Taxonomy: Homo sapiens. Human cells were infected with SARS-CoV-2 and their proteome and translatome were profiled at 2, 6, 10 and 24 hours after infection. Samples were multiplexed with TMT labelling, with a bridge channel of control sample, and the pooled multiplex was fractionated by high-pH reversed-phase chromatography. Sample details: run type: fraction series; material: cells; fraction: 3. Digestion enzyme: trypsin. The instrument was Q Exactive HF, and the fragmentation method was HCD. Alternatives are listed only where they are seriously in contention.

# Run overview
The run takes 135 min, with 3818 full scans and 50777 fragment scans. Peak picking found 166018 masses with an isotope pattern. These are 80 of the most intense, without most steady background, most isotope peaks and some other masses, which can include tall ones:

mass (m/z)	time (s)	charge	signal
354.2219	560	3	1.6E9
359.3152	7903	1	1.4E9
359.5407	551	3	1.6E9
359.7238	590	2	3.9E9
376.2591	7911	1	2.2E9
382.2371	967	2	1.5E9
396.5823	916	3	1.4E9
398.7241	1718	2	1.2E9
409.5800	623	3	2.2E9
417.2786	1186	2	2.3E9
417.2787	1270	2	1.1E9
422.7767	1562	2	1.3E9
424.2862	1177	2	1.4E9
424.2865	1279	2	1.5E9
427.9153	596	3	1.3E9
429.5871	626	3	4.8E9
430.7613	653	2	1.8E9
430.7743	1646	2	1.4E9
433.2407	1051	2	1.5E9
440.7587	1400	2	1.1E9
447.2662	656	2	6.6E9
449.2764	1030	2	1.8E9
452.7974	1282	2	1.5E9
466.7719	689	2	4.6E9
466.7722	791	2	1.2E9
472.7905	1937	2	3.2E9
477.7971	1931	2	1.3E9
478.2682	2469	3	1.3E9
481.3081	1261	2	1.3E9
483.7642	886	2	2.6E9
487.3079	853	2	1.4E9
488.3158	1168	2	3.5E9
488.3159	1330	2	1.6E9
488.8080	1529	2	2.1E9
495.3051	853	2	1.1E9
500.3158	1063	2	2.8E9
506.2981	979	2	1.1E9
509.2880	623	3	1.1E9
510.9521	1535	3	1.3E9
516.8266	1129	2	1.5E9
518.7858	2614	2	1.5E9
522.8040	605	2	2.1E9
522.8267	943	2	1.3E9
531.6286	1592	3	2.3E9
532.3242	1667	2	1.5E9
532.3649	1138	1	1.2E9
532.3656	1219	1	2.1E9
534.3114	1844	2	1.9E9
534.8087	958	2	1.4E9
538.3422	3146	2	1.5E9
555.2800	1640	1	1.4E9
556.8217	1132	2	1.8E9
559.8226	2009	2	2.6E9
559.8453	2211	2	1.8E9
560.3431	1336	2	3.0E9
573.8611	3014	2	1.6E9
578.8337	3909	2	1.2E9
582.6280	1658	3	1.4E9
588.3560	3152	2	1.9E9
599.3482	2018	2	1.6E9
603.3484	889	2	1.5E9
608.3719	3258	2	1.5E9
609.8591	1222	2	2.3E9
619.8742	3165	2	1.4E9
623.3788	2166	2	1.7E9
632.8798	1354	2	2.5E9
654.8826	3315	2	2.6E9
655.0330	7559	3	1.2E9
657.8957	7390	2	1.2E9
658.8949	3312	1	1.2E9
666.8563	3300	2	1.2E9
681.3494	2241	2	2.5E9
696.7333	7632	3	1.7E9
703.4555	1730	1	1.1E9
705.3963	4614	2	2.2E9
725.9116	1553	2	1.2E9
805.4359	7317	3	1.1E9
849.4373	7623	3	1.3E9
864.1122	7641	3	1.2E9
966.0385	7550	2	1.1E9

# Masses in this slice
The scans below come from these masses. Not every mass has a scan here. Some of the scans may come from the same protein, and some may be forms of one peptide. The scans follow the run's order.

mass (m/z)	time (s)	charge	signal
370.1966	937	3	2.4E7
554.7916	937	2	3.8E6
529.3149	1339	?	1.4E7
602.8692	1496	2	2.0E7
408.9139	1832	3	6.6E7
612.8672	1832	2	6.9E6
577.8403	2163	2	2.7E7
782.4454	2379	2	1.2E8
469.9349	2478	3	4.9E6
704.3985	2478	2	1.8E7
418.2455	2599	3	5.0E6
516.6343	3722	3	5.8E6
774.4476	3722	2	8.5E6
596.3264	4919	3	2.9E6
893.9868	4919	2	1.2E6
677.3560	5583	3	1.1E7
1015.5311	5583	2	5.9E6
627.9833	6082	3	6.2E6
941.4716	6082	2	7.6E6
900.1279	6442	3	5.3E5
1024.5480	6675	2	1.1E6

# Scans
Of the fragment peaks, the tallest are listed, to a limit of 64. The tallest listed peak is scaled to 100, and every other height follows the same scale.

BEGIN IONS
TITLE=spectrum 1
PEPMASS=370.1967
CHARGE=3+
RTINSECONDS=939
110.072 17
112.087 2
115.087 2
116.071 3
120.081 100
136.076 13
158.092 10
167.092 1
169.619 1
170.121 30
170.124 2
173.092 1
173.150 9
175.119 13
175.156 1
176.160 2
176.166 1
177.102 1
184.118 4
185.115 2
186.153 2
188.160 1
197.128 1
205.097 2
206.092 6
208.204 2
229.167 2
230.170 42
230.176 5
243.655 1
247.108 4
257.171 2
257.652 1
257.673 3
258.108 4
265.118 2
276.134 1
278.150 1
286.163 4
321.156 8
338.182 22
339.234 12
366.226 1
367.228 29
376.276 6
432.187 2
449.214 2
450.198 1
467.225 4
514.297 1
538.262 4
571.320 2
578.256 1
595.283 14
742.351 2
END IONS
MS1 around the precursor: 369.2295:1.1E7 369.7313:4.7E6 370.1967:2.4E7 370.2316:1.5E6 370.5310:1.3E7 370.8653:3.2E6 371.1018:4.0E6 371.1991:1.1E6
Shortlist:
1) (tmt)-HFGAEYR [very high]
Protein: Thymidylate synthase (TYMS, P04818)
Fragment annotation:
- y1+ +R, 175.119
- y2+ +Y, 338.182
- y3+ +E, 467.225
- y4+ +A, 538.262
- y5+ +G, 595.283
- y6+ +F, 742.351
- b1+ +(tmt)-H, 367.228
- b1++, 184.118
- b2+ +F, 514.297
- b2++, 257.652
- b3+ +G, 571.320
- b3++, 286.163
- y1-NH3+, 158.092
- y2-NH3+, 321.156
- y3-H2O+, 449.214
- y3-NH3+, 450.198
- y5-NH3+, 578.256
- a1+, 339.234
- int(FG-CO), 177.102
- int(FG), 205.097
- int(GAE), 258.108
- int(FGA), 276.134
- Imm-H, 110.072
- Imm-R-NH3, 112.087
- Imm-F, 120.081
- Imm-Y, 136.076
- whole tag, 230.170

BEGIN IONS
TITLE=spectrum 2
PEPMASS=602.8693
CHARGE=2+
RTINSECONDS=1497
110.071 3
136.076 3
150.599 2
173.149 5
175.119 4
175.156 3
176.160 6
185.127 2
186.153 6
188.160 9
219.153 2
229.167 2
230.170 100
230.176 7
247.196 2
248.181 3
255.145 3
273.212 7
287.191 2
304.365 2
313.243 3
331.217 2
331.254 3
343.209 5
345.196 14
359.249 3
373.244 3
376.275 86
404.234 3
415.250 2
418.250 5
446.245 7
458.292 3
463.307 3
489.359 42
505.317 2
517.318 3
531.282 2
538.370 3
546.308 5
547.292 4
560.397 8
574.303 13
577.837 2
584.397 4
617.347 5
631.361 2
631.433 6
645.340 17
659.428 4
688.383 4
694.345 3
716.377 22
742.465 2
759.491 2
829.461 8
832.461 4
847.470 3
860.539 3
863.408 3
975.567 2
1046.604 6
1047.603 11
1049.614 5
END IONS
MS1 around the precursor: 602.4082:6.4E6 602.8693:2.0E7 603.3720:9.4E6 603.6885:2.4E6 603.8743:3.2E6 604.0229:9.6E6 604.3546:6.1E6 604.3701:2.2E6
Shortlist:
1) (tmt)-DTQAAIK(tmt) [very high]
Protein: TOX high mobility group box family member 4 (TOX4, O94842) (or a close relative)
Fragment annotation:
- y1+ +K(tmt), 376.275
- y2+ +I, 489.359
- y3+ +A, 560.397
- y4+ +A, 631.433
- y5+ +Q, 759.491
- y6+ +T, 860.539
- b1+ +(tmt)-D, 345.196
- b2+ +T, 446.245
- b3+ +Q, 574.303
- b4+ +A, 645.340
- b5+ +A, 716.377
- b6+ +I, 829.461
- y1-NH3+, 359.249
- y5-NH3+, 742.465
- a2+, 418.250
- a3+, 546.308
- a4+, 617.347
- a5+, 688.383
- int(AI), 185.127
- whole tag, 230.170

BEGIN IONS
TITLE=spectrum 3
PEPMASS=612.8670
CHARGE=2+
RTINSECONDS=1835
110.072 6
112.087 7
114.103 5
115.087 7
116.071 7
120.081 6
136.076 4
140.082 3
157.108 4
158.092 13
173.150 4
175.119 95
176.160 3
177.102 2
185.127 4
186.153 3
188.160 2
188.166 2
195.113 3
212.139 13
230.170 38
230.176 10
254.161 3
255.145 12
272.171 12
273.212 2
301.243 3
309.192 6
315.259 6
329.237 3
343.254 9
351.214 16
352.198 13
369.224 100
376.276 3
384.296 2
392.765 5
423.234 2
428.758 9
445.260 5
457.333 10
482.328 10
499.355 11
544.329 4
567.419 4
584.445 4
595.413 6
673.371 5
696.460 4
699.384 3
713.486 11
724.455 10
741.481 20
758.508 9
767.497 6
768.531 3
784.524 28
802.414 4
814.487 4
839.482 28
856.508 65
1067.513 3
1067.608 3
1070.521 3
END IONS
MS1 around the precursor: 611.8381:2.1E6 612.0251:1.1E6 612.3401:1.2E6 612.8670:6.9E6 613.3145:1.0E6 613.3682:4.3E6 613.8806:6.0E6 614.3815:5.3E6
Shortlist:
1) (tmt)-IRIEDPPR [very high]
Protein: Actin-related protein 2 (ACTR2, P61160)
Fragment annotation:
- y1+ +R, 175.119
- y2+ +P, 272.171
- y3+ +P, 369.224
- b1+ +(tmt)-I, 343.254
- b2+ +R, 499.355
- b4+ +IE, 741.481
- b5+ +D, 856.508
- b5++, 428.758
- y1-H2O+, 157.108
- y1-NH3+, 158.092
- y2-H2O+, 254.161
- y2-NH3+, 255.145
- y3-H2O+, 351.214
- y3-NH3+, 352.198
- b2-NH3+, 482.328
- b3-NH3+, 595.413
- b4-NH3+, 724.455
- b5-NH3+, 839.482
- a1+, 315.259
- a3+, 584.445
- a4+, 713.486
- int(PP), 195.113
- Imm-R-NH3, 112.087
- whole tag, 230.170
Likely co-fragmented peptide: (tmt)-SGAVEETFR, 2+, precursor 612.83. Ions: y3+ 423.234, b3+ 445.260, b4+ 544.329, b5+ 673.371, b6+ 802.414

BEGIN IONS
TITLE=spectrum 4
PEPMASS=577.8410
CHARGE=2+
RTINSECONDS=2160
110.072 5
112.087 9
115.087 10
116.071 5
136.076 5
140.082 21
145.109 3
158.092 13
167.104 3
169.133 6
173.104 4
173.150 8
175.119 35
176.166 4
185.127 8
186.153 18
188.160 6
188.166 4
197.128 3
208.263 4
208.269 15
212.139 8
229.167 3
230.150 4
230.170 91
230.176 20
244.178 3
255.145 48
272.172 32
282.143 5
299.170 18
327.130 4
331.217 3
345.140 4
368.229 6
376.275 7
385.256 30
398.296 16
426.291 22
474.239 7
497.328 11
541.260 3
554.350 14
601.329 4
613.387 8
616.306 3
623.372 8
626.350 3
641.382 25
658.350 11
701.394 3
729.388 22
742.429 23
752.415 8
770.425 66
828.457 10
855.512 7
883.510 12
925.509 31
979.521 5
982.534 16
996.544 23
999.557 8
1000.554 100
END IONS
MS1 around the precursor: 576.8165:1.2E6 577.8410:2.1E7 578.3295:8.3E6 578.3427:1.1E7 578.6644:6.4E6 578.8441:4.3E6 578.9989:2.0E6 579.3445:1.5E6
Shortlist:
1) (tmt)-PVAGSELPR [very high]
Protein: Thymidylate synthase (TYMS, P04818)
Fragment annotation:
- y1+ +R, 175.119
- y2+ +P, 272.172
- y3+ +L, 385.256
- y5+ +SE, 601.329
- y6+ +G, 658.350
- y7+ +A, 729.388
- y8+ +V, 828.457
- b2+ +(tmt)-PV, 426.291
- b3+ +A, 497.328
- b4+ +G, 554.350
- b5+ +S, 641.382
- b6+ +E, 770.425
- b7+ +L, 883.510
- y1-NH3+, 158.092
- y2-NH3+, 255.145
- y3-NH3+, 368.229
- b5-H2O+, 623.372
- b6-H2O+, 752.415
- a2+, 398.296
- a5+, 613.387
- a6+, 742.429
- a7+, 855.512
- int(AGSE), 345.140
- Imm-R-NH3, 112.087
- whole tag, 230.170

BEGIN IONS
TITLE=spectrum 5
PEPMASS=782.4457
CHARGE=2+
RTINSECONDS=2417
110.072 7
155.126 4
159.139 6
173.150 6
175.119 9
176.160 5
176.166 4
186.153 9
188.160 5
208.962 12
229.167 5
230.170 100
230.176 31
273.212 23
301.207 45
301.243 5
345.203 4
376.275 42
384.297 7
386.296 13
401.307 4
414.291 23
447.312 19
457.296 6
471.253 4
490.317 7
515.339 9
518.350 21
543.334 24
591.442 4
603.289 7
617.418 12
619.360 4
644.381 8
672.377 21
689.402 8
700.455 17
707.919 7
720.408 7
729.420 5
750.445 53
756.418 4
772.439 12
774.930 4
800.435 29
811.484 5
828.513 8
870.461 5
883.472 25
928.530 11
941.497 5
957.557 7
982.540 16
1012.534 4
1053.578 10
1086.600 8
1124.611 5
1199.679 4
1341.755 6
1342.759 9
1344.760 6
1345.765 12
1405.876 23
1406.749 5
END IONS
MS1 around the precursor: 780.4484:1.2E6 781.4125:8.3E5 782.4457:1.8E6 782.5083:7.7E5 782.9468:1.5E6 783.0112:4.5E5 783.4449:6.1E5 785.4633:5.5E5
Shortlist:
1) (tmt)-AIEEQM(ox)VAAK(tmt) [very high]
Protein: RNA cytidine acetyltransferase (NAT10, Q9H0A0)
Fragment annotation:
- y1+ +K(tmt), 376.275
- y2+ +A, 447.312
- y3+ +A, 518.350
- y4+ +V, 617.418
- b1+ +(tmt)-A, 301.207
- b2+ +I, 414.291
- b3+ +E, 543.334
- b4+ +E, 672.377
- b5+ +Q, 800.435
- y5-CH4SO+, 700.455
- y6-CH4SO+, 828.513
- y7-CH4SO+, 957.557
- y8-CH4SO+, 1086.600
- y9-CH4SO+, 1199.679
- b6-CH4SO+, 883.472
- b7-CH4SO+, 982.540
- b8-CH4SO+, 1053.578
- b9-CH4SO+, 1124.611
- a1+, 273.212
- a2+, 386.296
- a3+, 515.339
- a4+, 644.381
- a5+, 772.439
- precursor-CH4SO++, 750.445
- whole tag, 230.170

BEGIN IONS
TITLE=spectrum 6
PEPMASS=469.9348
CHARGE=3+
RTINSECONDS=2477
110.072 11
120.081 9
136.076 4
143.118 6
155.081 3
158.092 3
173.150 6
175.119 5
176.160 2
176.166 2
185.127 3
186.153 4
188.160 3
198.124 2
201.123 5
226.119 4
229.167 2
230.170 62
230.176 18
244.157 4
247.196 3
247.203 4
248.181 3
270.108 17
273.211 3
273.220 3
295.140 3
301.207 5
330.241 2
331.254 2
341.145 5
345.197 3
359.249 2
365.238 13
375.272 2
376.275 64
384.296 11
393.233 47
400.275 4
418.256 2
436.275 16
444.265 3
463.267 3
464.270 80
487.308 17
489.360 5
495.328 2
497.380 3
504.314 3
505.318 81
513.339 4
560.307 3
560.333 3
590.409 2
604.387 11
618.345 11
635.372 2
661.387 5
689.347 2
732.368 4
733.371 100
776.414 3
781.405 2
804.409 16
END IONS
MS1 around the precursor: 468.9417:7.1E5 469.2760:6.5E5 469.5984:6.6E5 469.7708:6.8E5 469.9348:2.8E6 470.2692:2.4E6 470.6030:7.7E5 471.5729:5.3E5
Shortlist:
1) (tmt)-YAPGDAVEK(tmt) [very high]
Protein: RNA cytidine acetyltransferase (NAT10, Q9H0A0)
Fragment annotation:
- y1+ +K(tmt), 376.275
- y2+ +E, 505.318
- y3+ +V, 604.387
- b1+ +(tmt)-Y, 393.233
- b2+ +A, 464.270
- b4+ +PG, 618.345
- b5+ +D, 733.371
- b6+ +A, 804.409
- y1-NH3+, 359.249
- y2-H2O+, 487.308
- y2-H2O++, 244.157
- a1+, 365.238
- a2+, 436.275
- a6+, 776.414
- int(PG), 155.081
- int(APG), 226.119
- int(PGD), 270.108
- int(APGD), 341.145
- Imm-Y, 136.076
- whole tag, 230.170

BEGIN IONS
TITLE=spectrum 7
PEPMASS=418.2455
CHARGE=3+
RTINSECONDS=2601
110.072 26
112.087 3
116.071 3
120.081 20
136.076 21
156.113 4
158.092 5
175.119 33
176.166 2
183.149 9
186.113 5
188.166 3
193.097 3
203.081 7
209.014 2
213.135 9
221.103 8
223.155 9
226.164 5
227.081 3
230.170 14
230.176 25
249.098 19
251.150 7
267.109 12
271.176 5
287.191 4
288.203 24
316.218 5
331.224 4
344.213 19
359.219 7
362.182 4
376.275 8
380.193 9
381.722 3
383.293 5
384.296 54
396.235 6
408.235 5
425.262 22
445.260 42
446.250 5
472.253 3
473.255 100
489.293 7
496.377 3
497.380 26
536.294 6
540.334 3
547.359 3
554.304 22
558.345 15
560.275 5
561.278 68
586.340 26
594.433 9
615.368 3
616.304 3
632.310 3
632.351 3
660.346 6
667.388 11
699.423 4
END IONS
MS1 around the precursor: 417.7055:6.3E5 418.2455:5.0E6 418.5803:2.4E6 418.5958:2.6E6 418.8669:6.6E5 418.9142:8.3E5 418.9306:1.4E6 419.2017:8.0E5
Shortlist:
1) (tmt)-GGELLEHIR [very high]
Protein: Ribosomal protein S6 kinase alpha-4 (RPS6KA4, O75676)
Fragment annotation:
- y1+ +R, 175.119
- y2+ +I, 288.203
- y3+ +H, 425.262
- y3++, 213.135
- y4+ +E, 554.304
- y5+ +L, 667.388
- b1+ +(tmt)-G, 287.191
- b2+ +G, 344.213
- b3+ +E, 473.255
- b4+ +L, 586.340
- b5+ +L, 699.423
- y1-NH3+, 158.092
- y2-NH3+, 271.176
- y3-NH3+, 408.235
- y4-H2O+, 536.294
- a2+, 316.218
- a3+, 445.260
- a4+, 558.345
- int(HI-CO), 223.155
- int(EH-H2O), 249.098
- int(HI), 251.150
- int(EH), 267.109
- int(LEH-H2O), 362.182
- int(LEH), 380.193
- Imm-H, 110.072
- Imm-R-NH3, 112.087
- whole tag, 230.170

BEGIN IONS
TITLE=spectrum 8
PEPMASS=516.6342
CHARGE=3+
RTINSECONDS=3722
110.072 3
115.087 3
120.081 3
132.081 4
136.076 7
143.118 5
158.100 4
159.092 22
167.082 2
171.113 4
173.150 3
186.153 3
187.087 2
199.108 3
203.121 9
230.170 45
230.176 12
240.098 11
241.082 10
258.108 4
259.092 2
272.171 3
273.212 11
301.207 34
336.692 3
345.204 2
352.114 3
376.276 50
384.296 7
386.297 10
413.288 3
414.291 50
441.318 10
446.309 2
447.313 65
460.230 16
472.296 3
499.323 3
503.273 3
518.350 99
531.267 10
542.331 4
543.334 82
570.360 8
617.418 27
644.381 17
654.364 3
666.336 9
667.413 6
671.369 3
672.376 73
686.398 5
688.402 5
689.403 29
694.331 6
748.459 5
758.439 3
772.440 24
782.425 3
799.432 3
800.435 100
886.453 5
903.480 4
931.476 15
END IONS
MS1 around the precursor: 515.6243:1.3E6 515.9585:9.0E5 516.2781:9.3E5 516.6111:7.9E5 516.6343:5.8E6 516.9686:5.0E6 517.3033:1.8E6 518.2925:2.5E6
Relative to scan 5, the neutral mass is about 16.00 Da lighter. The peaks in common include that scan's b2+, b3+, b4+, b5+, y1+, y2+, y3+ and y4+.
Shortlist:
1) (tmt)-AIEEQMVAAK(tmt) [very high]
Protein: RNA cytidine acetyltransferase (NAT10, Q9H0A0)
Fragment annotation:
- y1+ +K(tmt), 376.276
- y2+ +A, 447.313
- y3+ +A, 518.350
- y4+ +V, 617.418
- y5+ +M, 748.459
- b1+ +(tmt)-A, 301.207
- b2+ +I, 414.291
- b3+ +E, 543.334
- b4+ +E, 672.376
- b5+ +Q, 800.435
- b6+ +M, 931.476
- b4-H2O+, 654.364
- b5-H2O+, 782.425
- a1+, 273.212
- a2+, 386.297
- a4+, 644.381
- a5+, 772.440
- a6+, 903.480
- int(VA-CO), 143.118
- int(VA), 171.113
- int(EQ-H2O), 240.098
- int(EE-H2O), 241.082
- int(EQ), 258.108
- int(EE), 259.092
- whole tag, 230.170

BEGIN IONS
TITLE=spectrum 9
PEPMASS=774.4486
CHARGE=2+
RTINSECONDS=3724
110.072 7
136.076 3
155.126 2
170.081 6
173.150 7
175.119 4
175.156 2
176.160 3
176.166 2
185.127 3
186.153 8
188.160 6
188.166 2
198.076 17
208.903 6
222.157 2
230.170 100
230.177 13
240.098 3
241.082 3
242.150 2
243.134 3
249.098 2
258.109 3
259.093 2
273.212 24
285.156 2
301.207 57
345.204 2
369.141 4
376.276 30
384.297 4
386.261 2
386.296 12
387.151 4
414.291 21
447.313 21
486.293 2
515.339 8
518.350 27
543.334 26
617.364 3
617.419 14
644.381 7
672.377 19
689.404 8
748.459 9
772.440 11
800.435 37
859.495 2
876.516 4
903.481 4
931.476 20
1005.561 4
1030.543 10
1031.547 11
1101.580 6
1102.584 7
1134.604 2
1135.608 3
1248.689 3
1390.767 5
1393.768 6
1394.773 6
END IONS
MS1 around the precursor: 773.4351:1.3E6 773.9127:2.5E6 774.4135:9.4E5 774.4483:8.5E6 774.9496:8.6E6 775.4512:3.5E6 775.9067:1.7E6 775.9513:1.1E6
Same neutral mass as scan 8, in a different charge state and at about the same time. Recurring here: scan 8's b4+, b5+, b6+, y1+, y2+, y3+, y4+ and y5+.
Shortlist:
1) (tmt)-AIEEQMVAAK(tmt) [very high]
Protein: RNA cytidine acetyltransferase (NAT10, Q9H0A0)
Fragment annotation:
- y1+ +K(tmt), 376.276
- y2+ +A, 447.313
- y3+ +A, 518.350
- y4+ +V, 617.419
- y5+ +M, 748.459
- y6+ +Q, 876.516
- y7+ +E, 1005.561
- y8+ +E, 1134.604
- b1+ +(tmt)-A, 301.207
- b2+ +I, 414.291
- b3+ +E, 543.334
- b4+ +E, 672.377
- b5+ +Q, 800.435
- b6+ +M, 931.476
- b7+ +V, 1030.543
- b8+ +A, 1101.580
- y6-NH3+, 859.495
- a1+, 273.212
- a2+, 386.296
- a3+, 515.339
- a4+, 644.381
- a5+, 772.440
- a6+, 903.481
- int(EQ-H2O), 240.098
- int(EE-H2O), 241.082
- int(VAA), 242.150
- int(IE), 243.134
- int(EQ), 258.109
- int(EE), 259.093
- int(EEQ-H2O), 369.141
- int(EEQ), 387.151
- whole tag, 230.170
- b7+ M+1, 1031.547
- b8+ M+1, 1102.584
- y8+ M+1, 1135.608

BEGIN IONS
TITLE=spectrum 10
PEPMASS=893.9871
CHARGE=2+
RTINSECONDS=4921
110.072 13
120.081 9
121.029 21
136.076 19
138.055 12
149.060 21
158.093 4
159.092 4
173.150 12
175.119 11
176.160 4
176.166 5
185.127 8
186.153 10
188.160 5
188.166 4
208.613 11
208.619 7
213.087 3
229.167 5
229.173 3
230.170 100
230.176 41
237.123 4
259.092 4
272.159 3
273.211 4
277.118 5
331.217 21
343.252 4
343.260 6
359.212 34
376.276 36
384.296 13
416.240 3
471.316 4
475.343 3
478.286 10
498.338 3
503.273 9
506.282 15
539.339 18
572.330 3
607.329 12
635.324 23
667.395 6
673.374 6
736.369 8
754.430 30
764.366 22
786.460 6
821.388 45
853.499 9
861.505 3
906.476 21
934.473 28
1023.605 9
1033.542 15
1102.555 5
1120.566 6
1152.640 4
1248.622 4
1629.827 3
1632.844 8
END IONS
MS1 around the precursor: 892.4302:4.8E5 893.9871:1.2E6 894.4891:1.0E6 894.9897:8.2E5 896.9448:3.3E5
Shortlist:
1) (tmt)-EFEEGLVSQYK(tmt) [very high]
Protein: Nucleolar complex protein 3 homolog (NOC3L, Q8WTT2)
Fragment annotation:
- y1+ +K(tmt), 376.276
- y2+ +Y, 539.339
- y3+ +Q, 667.395
- y4+ +S, 754.430
- y5+ +V, 853.499
- y7+ +GL, 1023.605
- y8+ +E, 1152.640
- b1+ +(tmt)-E, 359.212
- b2+ +F, 506.282
- b3+ +E, 635.324
- b4+ +E, 764.366
- b5+ +G, 821.388
- b6+ +L, 934.473
- b7+ +V, 1033.542
- b8+ +S, 1120.566
- b9+ +Q, 1248.622
- b8-H2O+, 1102.555
- a1+, 331.217
- a2+, 478.286
- a3+, 607.329
- a4+, 736.369
- a6+, 906.476
- int(EE), 259.092
- int(FE), 277.118
- Imm-F, 120.081
- Imm-Y, 136.076
- whole tag, 230.170

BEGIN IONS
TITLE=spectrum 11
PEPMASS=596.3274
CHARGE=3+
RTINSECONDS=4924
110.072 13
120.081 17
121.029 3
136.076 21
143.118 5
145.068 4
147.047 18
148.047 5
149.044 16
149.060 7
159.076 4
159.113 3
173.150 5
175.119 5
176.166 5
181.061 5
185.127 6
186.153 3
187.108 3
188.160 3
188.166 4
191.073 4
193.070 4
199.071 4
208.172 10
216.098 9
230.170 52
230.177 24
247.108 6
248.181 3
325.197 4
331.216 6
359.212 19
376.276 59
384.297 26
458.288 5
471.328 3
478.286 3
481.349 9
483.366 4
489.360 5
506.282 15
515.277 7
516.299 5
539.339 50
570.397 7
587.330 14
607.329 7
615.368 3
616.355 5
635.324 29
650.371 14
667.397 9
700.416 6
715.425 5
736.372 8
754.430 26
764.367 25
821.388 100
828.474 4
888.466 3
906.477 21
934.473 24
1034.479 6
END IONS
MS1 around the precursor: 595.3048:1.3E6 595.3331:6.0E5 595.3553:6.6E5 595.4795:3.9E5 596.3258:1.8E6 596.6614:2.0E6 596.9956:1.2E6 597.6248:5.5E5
Same neutral mass as scan 10, at another charge and at about the same time. Shared peaks include that scan's b3+, b4+, b5+, b6+, y1+, y2+, y3+ and y4+.
Shortlist:
1) (tmt)-EFEEGLVSQYK(tmt) [very high]
Protein: Nucleolar complex protein 3 homolog (NOC3L, Q8WTT2)
Fragment annotation:
- y1+ +K(tmt), 376.276
- y2+ +Y, 539.339
- y3+ +Q, 667.397
- y4+ +S, 754.430
- b1+ +(tmt)-E, 359.212
- b2+ +F, 506.282
- b3+ +E, 635.324
- b4+ +E, 764.367
- b5+ +G, 821.388
- b6+ +L, 934.473
- y3-NH3+, 650.371
- a1+, 331.216
- a2+, 478.286
- a3+, 607.329
- a4+, 736.372
- a6+, 906.477
- int(VS-CO), 159.113
- int(VS), 187.108
- int(SQ), 216.098
- Imm-F, 120.081
- Imm-Y, 136.076
- whole tag, 230.170

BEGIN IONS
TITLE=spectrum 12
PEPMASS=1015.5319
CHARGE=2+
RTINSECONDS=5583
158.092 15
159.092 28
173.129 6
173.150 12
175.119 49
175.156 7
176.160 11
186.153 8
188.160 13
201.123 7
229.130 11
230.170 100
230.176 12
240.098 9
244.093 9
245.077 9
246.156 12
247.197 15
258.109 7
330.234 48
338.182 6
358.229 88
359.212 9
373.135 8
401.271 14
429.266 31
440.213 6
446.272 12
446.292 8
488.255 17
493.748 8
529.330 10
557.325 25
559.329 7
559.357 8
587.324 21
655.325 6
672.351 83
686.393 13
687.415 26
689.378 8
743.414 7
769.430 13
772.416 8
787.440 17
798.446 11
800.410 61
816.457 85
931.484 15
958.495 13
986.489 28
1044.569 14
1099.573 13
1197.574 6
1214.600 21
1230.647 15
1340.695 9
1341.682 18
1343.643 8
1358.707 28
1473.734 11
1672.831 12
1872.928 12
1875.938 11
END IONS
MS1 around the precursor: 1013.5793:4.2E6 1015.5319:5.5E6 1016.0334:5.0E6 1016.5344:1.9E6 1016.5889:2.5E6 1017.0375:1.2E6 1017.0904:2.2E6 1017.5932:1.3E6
Shortlist:
1) (tmt)-QAQDQWLDEQLSIAR [very high]
Protein: Serine/threonine-protein phosphatase CPPED1 (CPPED1, Q9BRF8)
Fragment annotation:
- y1+ +R, 175.119
- y2+ +A, 246.156
- y4+ +SI, 446.272
- y5+ +L, 559.357
- y6+ +Q, 687.415
- y7+ +E, 816.457
- y8+ +D, 931.484
- y9+ +L, 1044.569
- y10+ +W, 1230.647
- y11+ +Q, 1358.707
- y12+ +D, 1473.734
- y14+ +AQ, 1672.831
- b1+ +(tmt)-Q, 358.229
- b2+ +A, 429.266
- b3+ +Q, 557.325
- b4+ +D, 672.351
- b5+ +Q, 800.410
- b6+ +W, 986.489
- b7+ +L, 1099.573
- b8+ +D, 1214.600
- b9+ +E, 1343.643
- y1-NH3+, 158.092
- y2-NH3+, 229.130
- y7-H2O+, 798.446
- y11-H2O+, 1340.695
- y11-NH3+, 1341.682
- b4-NH3+, 655.325
- b8-NH3+, 1197.574
- a1+, 330.234
- a2+, 401.271
- a3+, 529.330
- a5+, 772.416
- a6+, 958.495
- int(LS-CO), 173.129
- int(LS), 201.123
- int(EQ-H2O), 240.098
- int(QD), 244.093
- int(DE), 245.077
- int(EQ), 258.109
- int(DEQ), 373.135
- Imm-W, 159.092
- whole tag, 230.170

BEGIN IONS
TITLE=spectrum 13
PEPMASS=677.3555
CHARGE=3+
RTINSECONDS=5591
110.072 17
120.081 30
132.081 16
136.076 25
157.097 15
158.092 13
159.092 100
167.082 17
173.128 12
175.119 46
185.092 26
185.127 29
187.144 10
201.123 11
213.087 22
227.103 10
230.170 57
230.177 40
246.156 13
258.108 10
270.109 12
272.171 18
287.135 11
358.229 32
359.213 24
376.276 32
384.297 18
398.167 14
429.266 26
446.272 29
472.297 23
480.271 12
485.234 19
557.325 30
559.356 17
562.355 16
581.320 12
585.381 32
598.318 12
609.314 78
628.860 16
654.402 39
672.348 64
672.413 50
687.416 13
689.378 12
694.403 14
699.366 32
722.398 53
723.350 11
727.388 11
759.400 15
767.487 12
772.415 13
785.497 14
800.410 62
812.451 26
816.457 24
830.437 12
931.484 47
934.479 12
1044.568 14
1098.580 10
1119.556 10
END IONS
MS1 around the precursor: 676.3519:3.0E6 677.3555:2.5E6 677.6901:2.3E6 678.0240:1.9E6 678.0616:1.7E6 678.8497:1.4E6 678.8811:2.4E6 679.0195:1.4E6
Same neutral mass as scan 12, at another charge and at about the same time. The peaks in common include scan 12's y1+, y2+, y4+, y5+, y6+, y7+, y8+ and y9+.
Shortlist:
1) (tmt)-QAQDQWLDEQLSIAR [very high]
Protein: Serine/threonine-protein phosphatase CPPED1 (CPPED1, Q9BRF8)
Fragment annotation:
- y1+ +R, 175.119
- y2+ +A, 246.156
- y4+ +SI, 446.272
- y5+ +L, 559.356
- y6+ +Q, 687.416
- y7+ +E, 816.457
- y8+ +D, 931.484
- y9+ +L, 1044.568
- b1+ +(tmt)-Q, 358.229
- b2+ +A, 429.266
- b3+ +Q, 557.325
- b4+ +D, 672.348
- b5+ +Q, 800.410
- y1-NH3+, 158.092
- a5+, 772.415
- Imm-W, 159.092
- whole tag, 230.170

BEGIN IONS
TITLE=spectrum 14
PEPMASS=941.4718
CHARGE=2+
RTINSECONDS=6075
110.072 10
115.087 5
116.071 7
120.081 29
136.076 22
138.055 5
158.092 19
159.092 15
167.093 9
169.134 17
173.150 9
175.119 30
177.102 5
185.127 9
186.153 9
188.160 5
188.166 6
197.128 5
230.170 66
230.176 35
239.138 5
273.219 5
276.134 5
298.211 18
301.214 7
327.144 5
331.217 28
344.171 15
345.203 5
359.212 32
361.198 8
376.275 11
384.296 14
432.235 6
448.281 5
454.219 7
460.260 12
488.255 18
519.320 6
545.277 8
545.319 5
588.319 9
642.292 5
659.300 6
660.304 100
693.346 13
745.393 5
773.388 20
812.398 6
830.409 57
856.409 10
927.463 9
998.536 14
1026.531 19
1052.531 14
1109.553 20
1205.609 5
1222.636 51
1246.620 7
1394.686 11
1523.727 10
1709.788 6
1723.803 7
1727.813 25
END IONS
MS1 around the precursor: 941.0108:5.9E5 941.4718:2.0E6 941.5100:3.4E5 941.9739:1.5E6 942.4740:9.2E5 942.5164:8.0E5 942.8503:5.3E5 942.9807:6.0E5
Shortlist:
1) (tmt)-EEGDLGPVYGFQWR [very high]
Protein: Thymidylate synthase (TYMS, P04818)
Fragment annotation:
- y1+ +R, 175.119
- y2+ +W, 361.198
- y5+ +GFQ, 693.346
- y6+ +Y, 856.409
- y8+ +PV, 1052.531
- y9+ +G, 1109.553
- y10+ +L, 1222.636
- y12+ +GD, 1394.686
- y13+ +E, 1523.727
- b1+ +(tmt)-E, 359.212
- b2+ +E, 488.255
- b3+ +G, 545.277
- b4+ +D, 660.304
- b5+ +L, 773.388
- b6+ +G, 830.409
- b7+ +P, 927.463
- b8+ +V, 1026.531
- b10+ +YG, 1246.620
- y1-NH3+, 158.092
- y2-NH3+, 344.171
- y10-NH3+, 1205.609
- b4-H2O+, 642.292
- b6-H2O+, 812.398
- a1+, 331.217
- a2+, 460.260
- a5+, 745.393
- a8+, 998.536
- int(PV-CO), 169.134
- int(PV), 197.128
- int(FQ), 276.134
- Imm-F, 120.081
- Imm-Y, 136.076
- Imm-W, 159.092
- whole tag, 230.170

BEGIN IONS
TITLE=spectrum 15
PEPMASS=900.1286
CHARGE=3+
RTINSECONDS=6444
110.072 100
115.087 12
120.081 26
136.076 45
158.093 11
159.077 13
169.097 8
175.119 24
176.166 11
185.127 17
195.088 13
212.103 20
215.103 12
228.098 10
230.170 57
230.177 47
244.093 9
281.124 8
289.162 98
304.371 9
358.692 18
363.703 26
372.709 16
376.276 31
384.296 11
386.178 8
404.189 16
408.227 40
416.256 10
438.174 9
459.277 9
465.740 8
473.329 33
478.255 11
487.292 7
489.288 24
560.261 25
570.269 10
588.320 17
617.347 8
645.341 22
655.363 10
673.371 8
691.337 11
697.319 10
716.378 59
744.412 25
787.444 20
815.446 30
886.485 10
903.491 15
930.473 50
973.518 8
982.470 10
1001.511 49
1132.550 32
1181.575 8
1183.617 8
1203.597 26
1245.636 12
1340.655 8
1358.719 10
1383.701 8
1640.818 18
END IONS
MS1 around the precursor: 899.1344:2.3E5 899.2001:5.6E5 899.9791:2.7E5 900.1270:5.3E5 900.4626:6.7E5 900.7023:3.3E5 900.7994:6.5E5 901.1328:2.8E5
Shortlist:
1) (tmt)-GTAEGAVDAMLLHGQDVITVSN(deam)GGR [very high]
Protein: ER membrane protein complex subunit 1 (EMC1, Q8N766)
Fragment annotation:
- y1+ +R, 175.119
- y3+ +GG, 289.162
- y4+ +N(deam), 404.189
- y7+ +TVS, 691.337
- y9+ +VI, 903.491
- y12+ +GQD, 1203.597
- y13+ +H, 1340.655
- b3+ +(tmt)-GTA, 459.277
- b4+ +E, 588.320
- b5+ +G, 645.341
- b6+ +A, 716.378
- b7+ +V, 815.446
- b8+ +D, 930.473
- b9+ +A, 1001.511
- b10+ +M, 1132.550
- b11+ +L, 1245.636
- b12+ +L, 1358.719
- y1-NH3+, 158.093
- y4-H2O+, 386.178
- a5+, 617.347
- a9+, 973.518
- int(HG), 195.088
- int(VD), 215.103
- int(QD), 244.093
- int(HGQD), 438.174
- Imm-H, 110.072
- whole tag, 230.170

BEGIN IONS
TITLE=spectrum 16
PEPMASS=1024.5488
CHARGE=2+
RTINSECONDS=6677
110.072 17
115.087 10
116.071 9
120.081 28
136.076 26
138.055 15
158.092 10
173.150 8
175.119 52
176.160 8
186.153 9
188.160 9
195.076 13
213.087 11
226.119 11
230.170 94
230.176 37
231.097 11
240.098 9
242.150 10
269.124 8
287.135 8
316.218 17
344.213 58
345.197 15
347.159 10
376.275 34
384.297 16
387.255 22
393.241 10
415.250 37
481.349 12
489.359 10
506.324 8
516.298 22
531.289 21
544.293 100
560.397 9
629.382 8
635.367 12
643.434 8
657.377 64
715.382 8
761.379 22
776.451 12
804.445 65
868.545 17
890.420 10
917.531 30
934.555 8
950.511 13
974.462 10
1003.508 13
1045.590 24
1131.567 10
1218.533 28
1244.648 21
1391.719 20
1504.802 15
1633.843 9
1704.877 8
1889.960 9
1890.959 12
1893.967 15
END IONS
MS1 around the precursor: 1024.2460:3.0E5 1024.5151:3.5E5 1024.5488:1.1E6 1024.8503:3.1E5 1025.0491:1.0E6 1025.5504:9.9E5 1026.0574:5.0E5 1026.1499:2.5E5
Shortlist:
1) (tmt)-NAELFLQLETEQVER [very high]
Protein: Sin3 histone deacetylase corepressor complex component SDS3 (SUDS3, Q9H7L9)
Fragment annotation:
- y1+ +R, 175.119
- y4+ +QVE, 531.289
- y6+ +TE, 761.379
- y7+ +E, 890.420
- y8+ +L, 1003.508
- y9+ +Q, 1131.567
- y10+ +L, 1244.648
- y11+ +F, 1391.719
- y12+ +L, 1504.802
- y13+ +E, 1633.843
- y14+ +A, 1704.877
- b1+ +(tmt)-N, 344.213
- b2+ +A, 415.250
- b3+ +E, 544.293
- b4+ +L, 657.377
- b5+ +F, 804.445
- b6+ +L, 917.531
- b7+ +Q, 1045.590
- y1-NH3+, 158.092
- y2-NH3+, 287.135
- a1+, 316.218
- a2+, 387.255
- a3+, 516.298
- a4+, 629.382
- a5+, 776.451
- int(ET-H2O), 213.087
- int(ET), 231.097
- int(LQ), 242.150
- Imm-F, 120.081
- whole tag, 230.170

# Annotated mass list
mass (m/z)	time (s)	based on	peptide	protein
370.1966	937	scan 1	(tmt)-HFGAEYR	TYMS
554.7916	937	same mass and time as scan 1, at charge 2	(tmt)-HFGAEYR	TYMS
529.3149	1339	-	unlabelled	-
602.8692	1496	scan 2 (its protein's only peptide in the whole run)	(tmt)-DTQAAIK(tmt)	TOX4 (or a close relative) (rests on one peptide)
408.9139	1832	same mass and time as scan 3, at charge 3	(tmt)-IRIEDPPR	ACTR2
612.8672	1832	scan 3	(tmt)-IRIEDPPR	ACTR2
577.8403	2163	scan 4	(tmt)-PVAGSELPR	TYMS
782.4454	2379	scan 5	(tmt)-AIEEQM(ox)VAAK(tmt)	NAT10
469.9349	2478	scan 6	(tmt)-YAPGDAVEK(tmt)	NAT10
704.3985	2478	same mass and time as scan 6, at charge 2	(tmt)-YAPGDAVEK(tmt)	NAT10
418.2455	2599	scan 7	(tmt)-GGELLEHIR	RPS6KA4
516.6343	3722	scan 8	(tmt)-AIEEQMVAAK(tmt)	NAT10
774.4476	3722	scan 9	(tmt)-AIEEQMVAAK(tmt)	NAT10
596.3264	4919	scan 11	(tmt)-EFEEGLVSQYK(tmt)	NOC3L
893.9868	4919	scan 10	(tmt)-EFEEGLVSQYK(tmt)	NOC3L
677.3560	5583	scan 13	(tmt)-QAQDQWLDEQLSIAR	CPPED1
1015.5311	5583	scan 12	(tmt)-QAQDQWLDEQLSIAR	CPPED1
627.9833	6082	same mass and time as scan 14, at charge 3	(tmt)-EEGDLGPVYGFQWR	TYMS
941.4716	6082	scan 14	(tmt)-EEGDLGPVYGFQWR	TYMS
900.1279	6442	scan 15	(tmt)-GTAEGAVDAMLLHGQDVITVSN(deam)GGR	EMC1
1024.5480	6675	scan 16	(tmt)-NAELFLQLETEQVER	SUDS3

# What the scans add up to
- Scans 1, 4 and 14: 3 peptides of Thymidylate synthase (TYMS, P04818). These scans cover residues 2-10 and 127-147 of its 313 residues.
- Scans 5, 6, 8 and 9: 2 peptides of RNA cytidine acetyltransferase (NAT10, Q9H0A0). These scans cover residues 471-479 and 913-922 of its 1025 residues.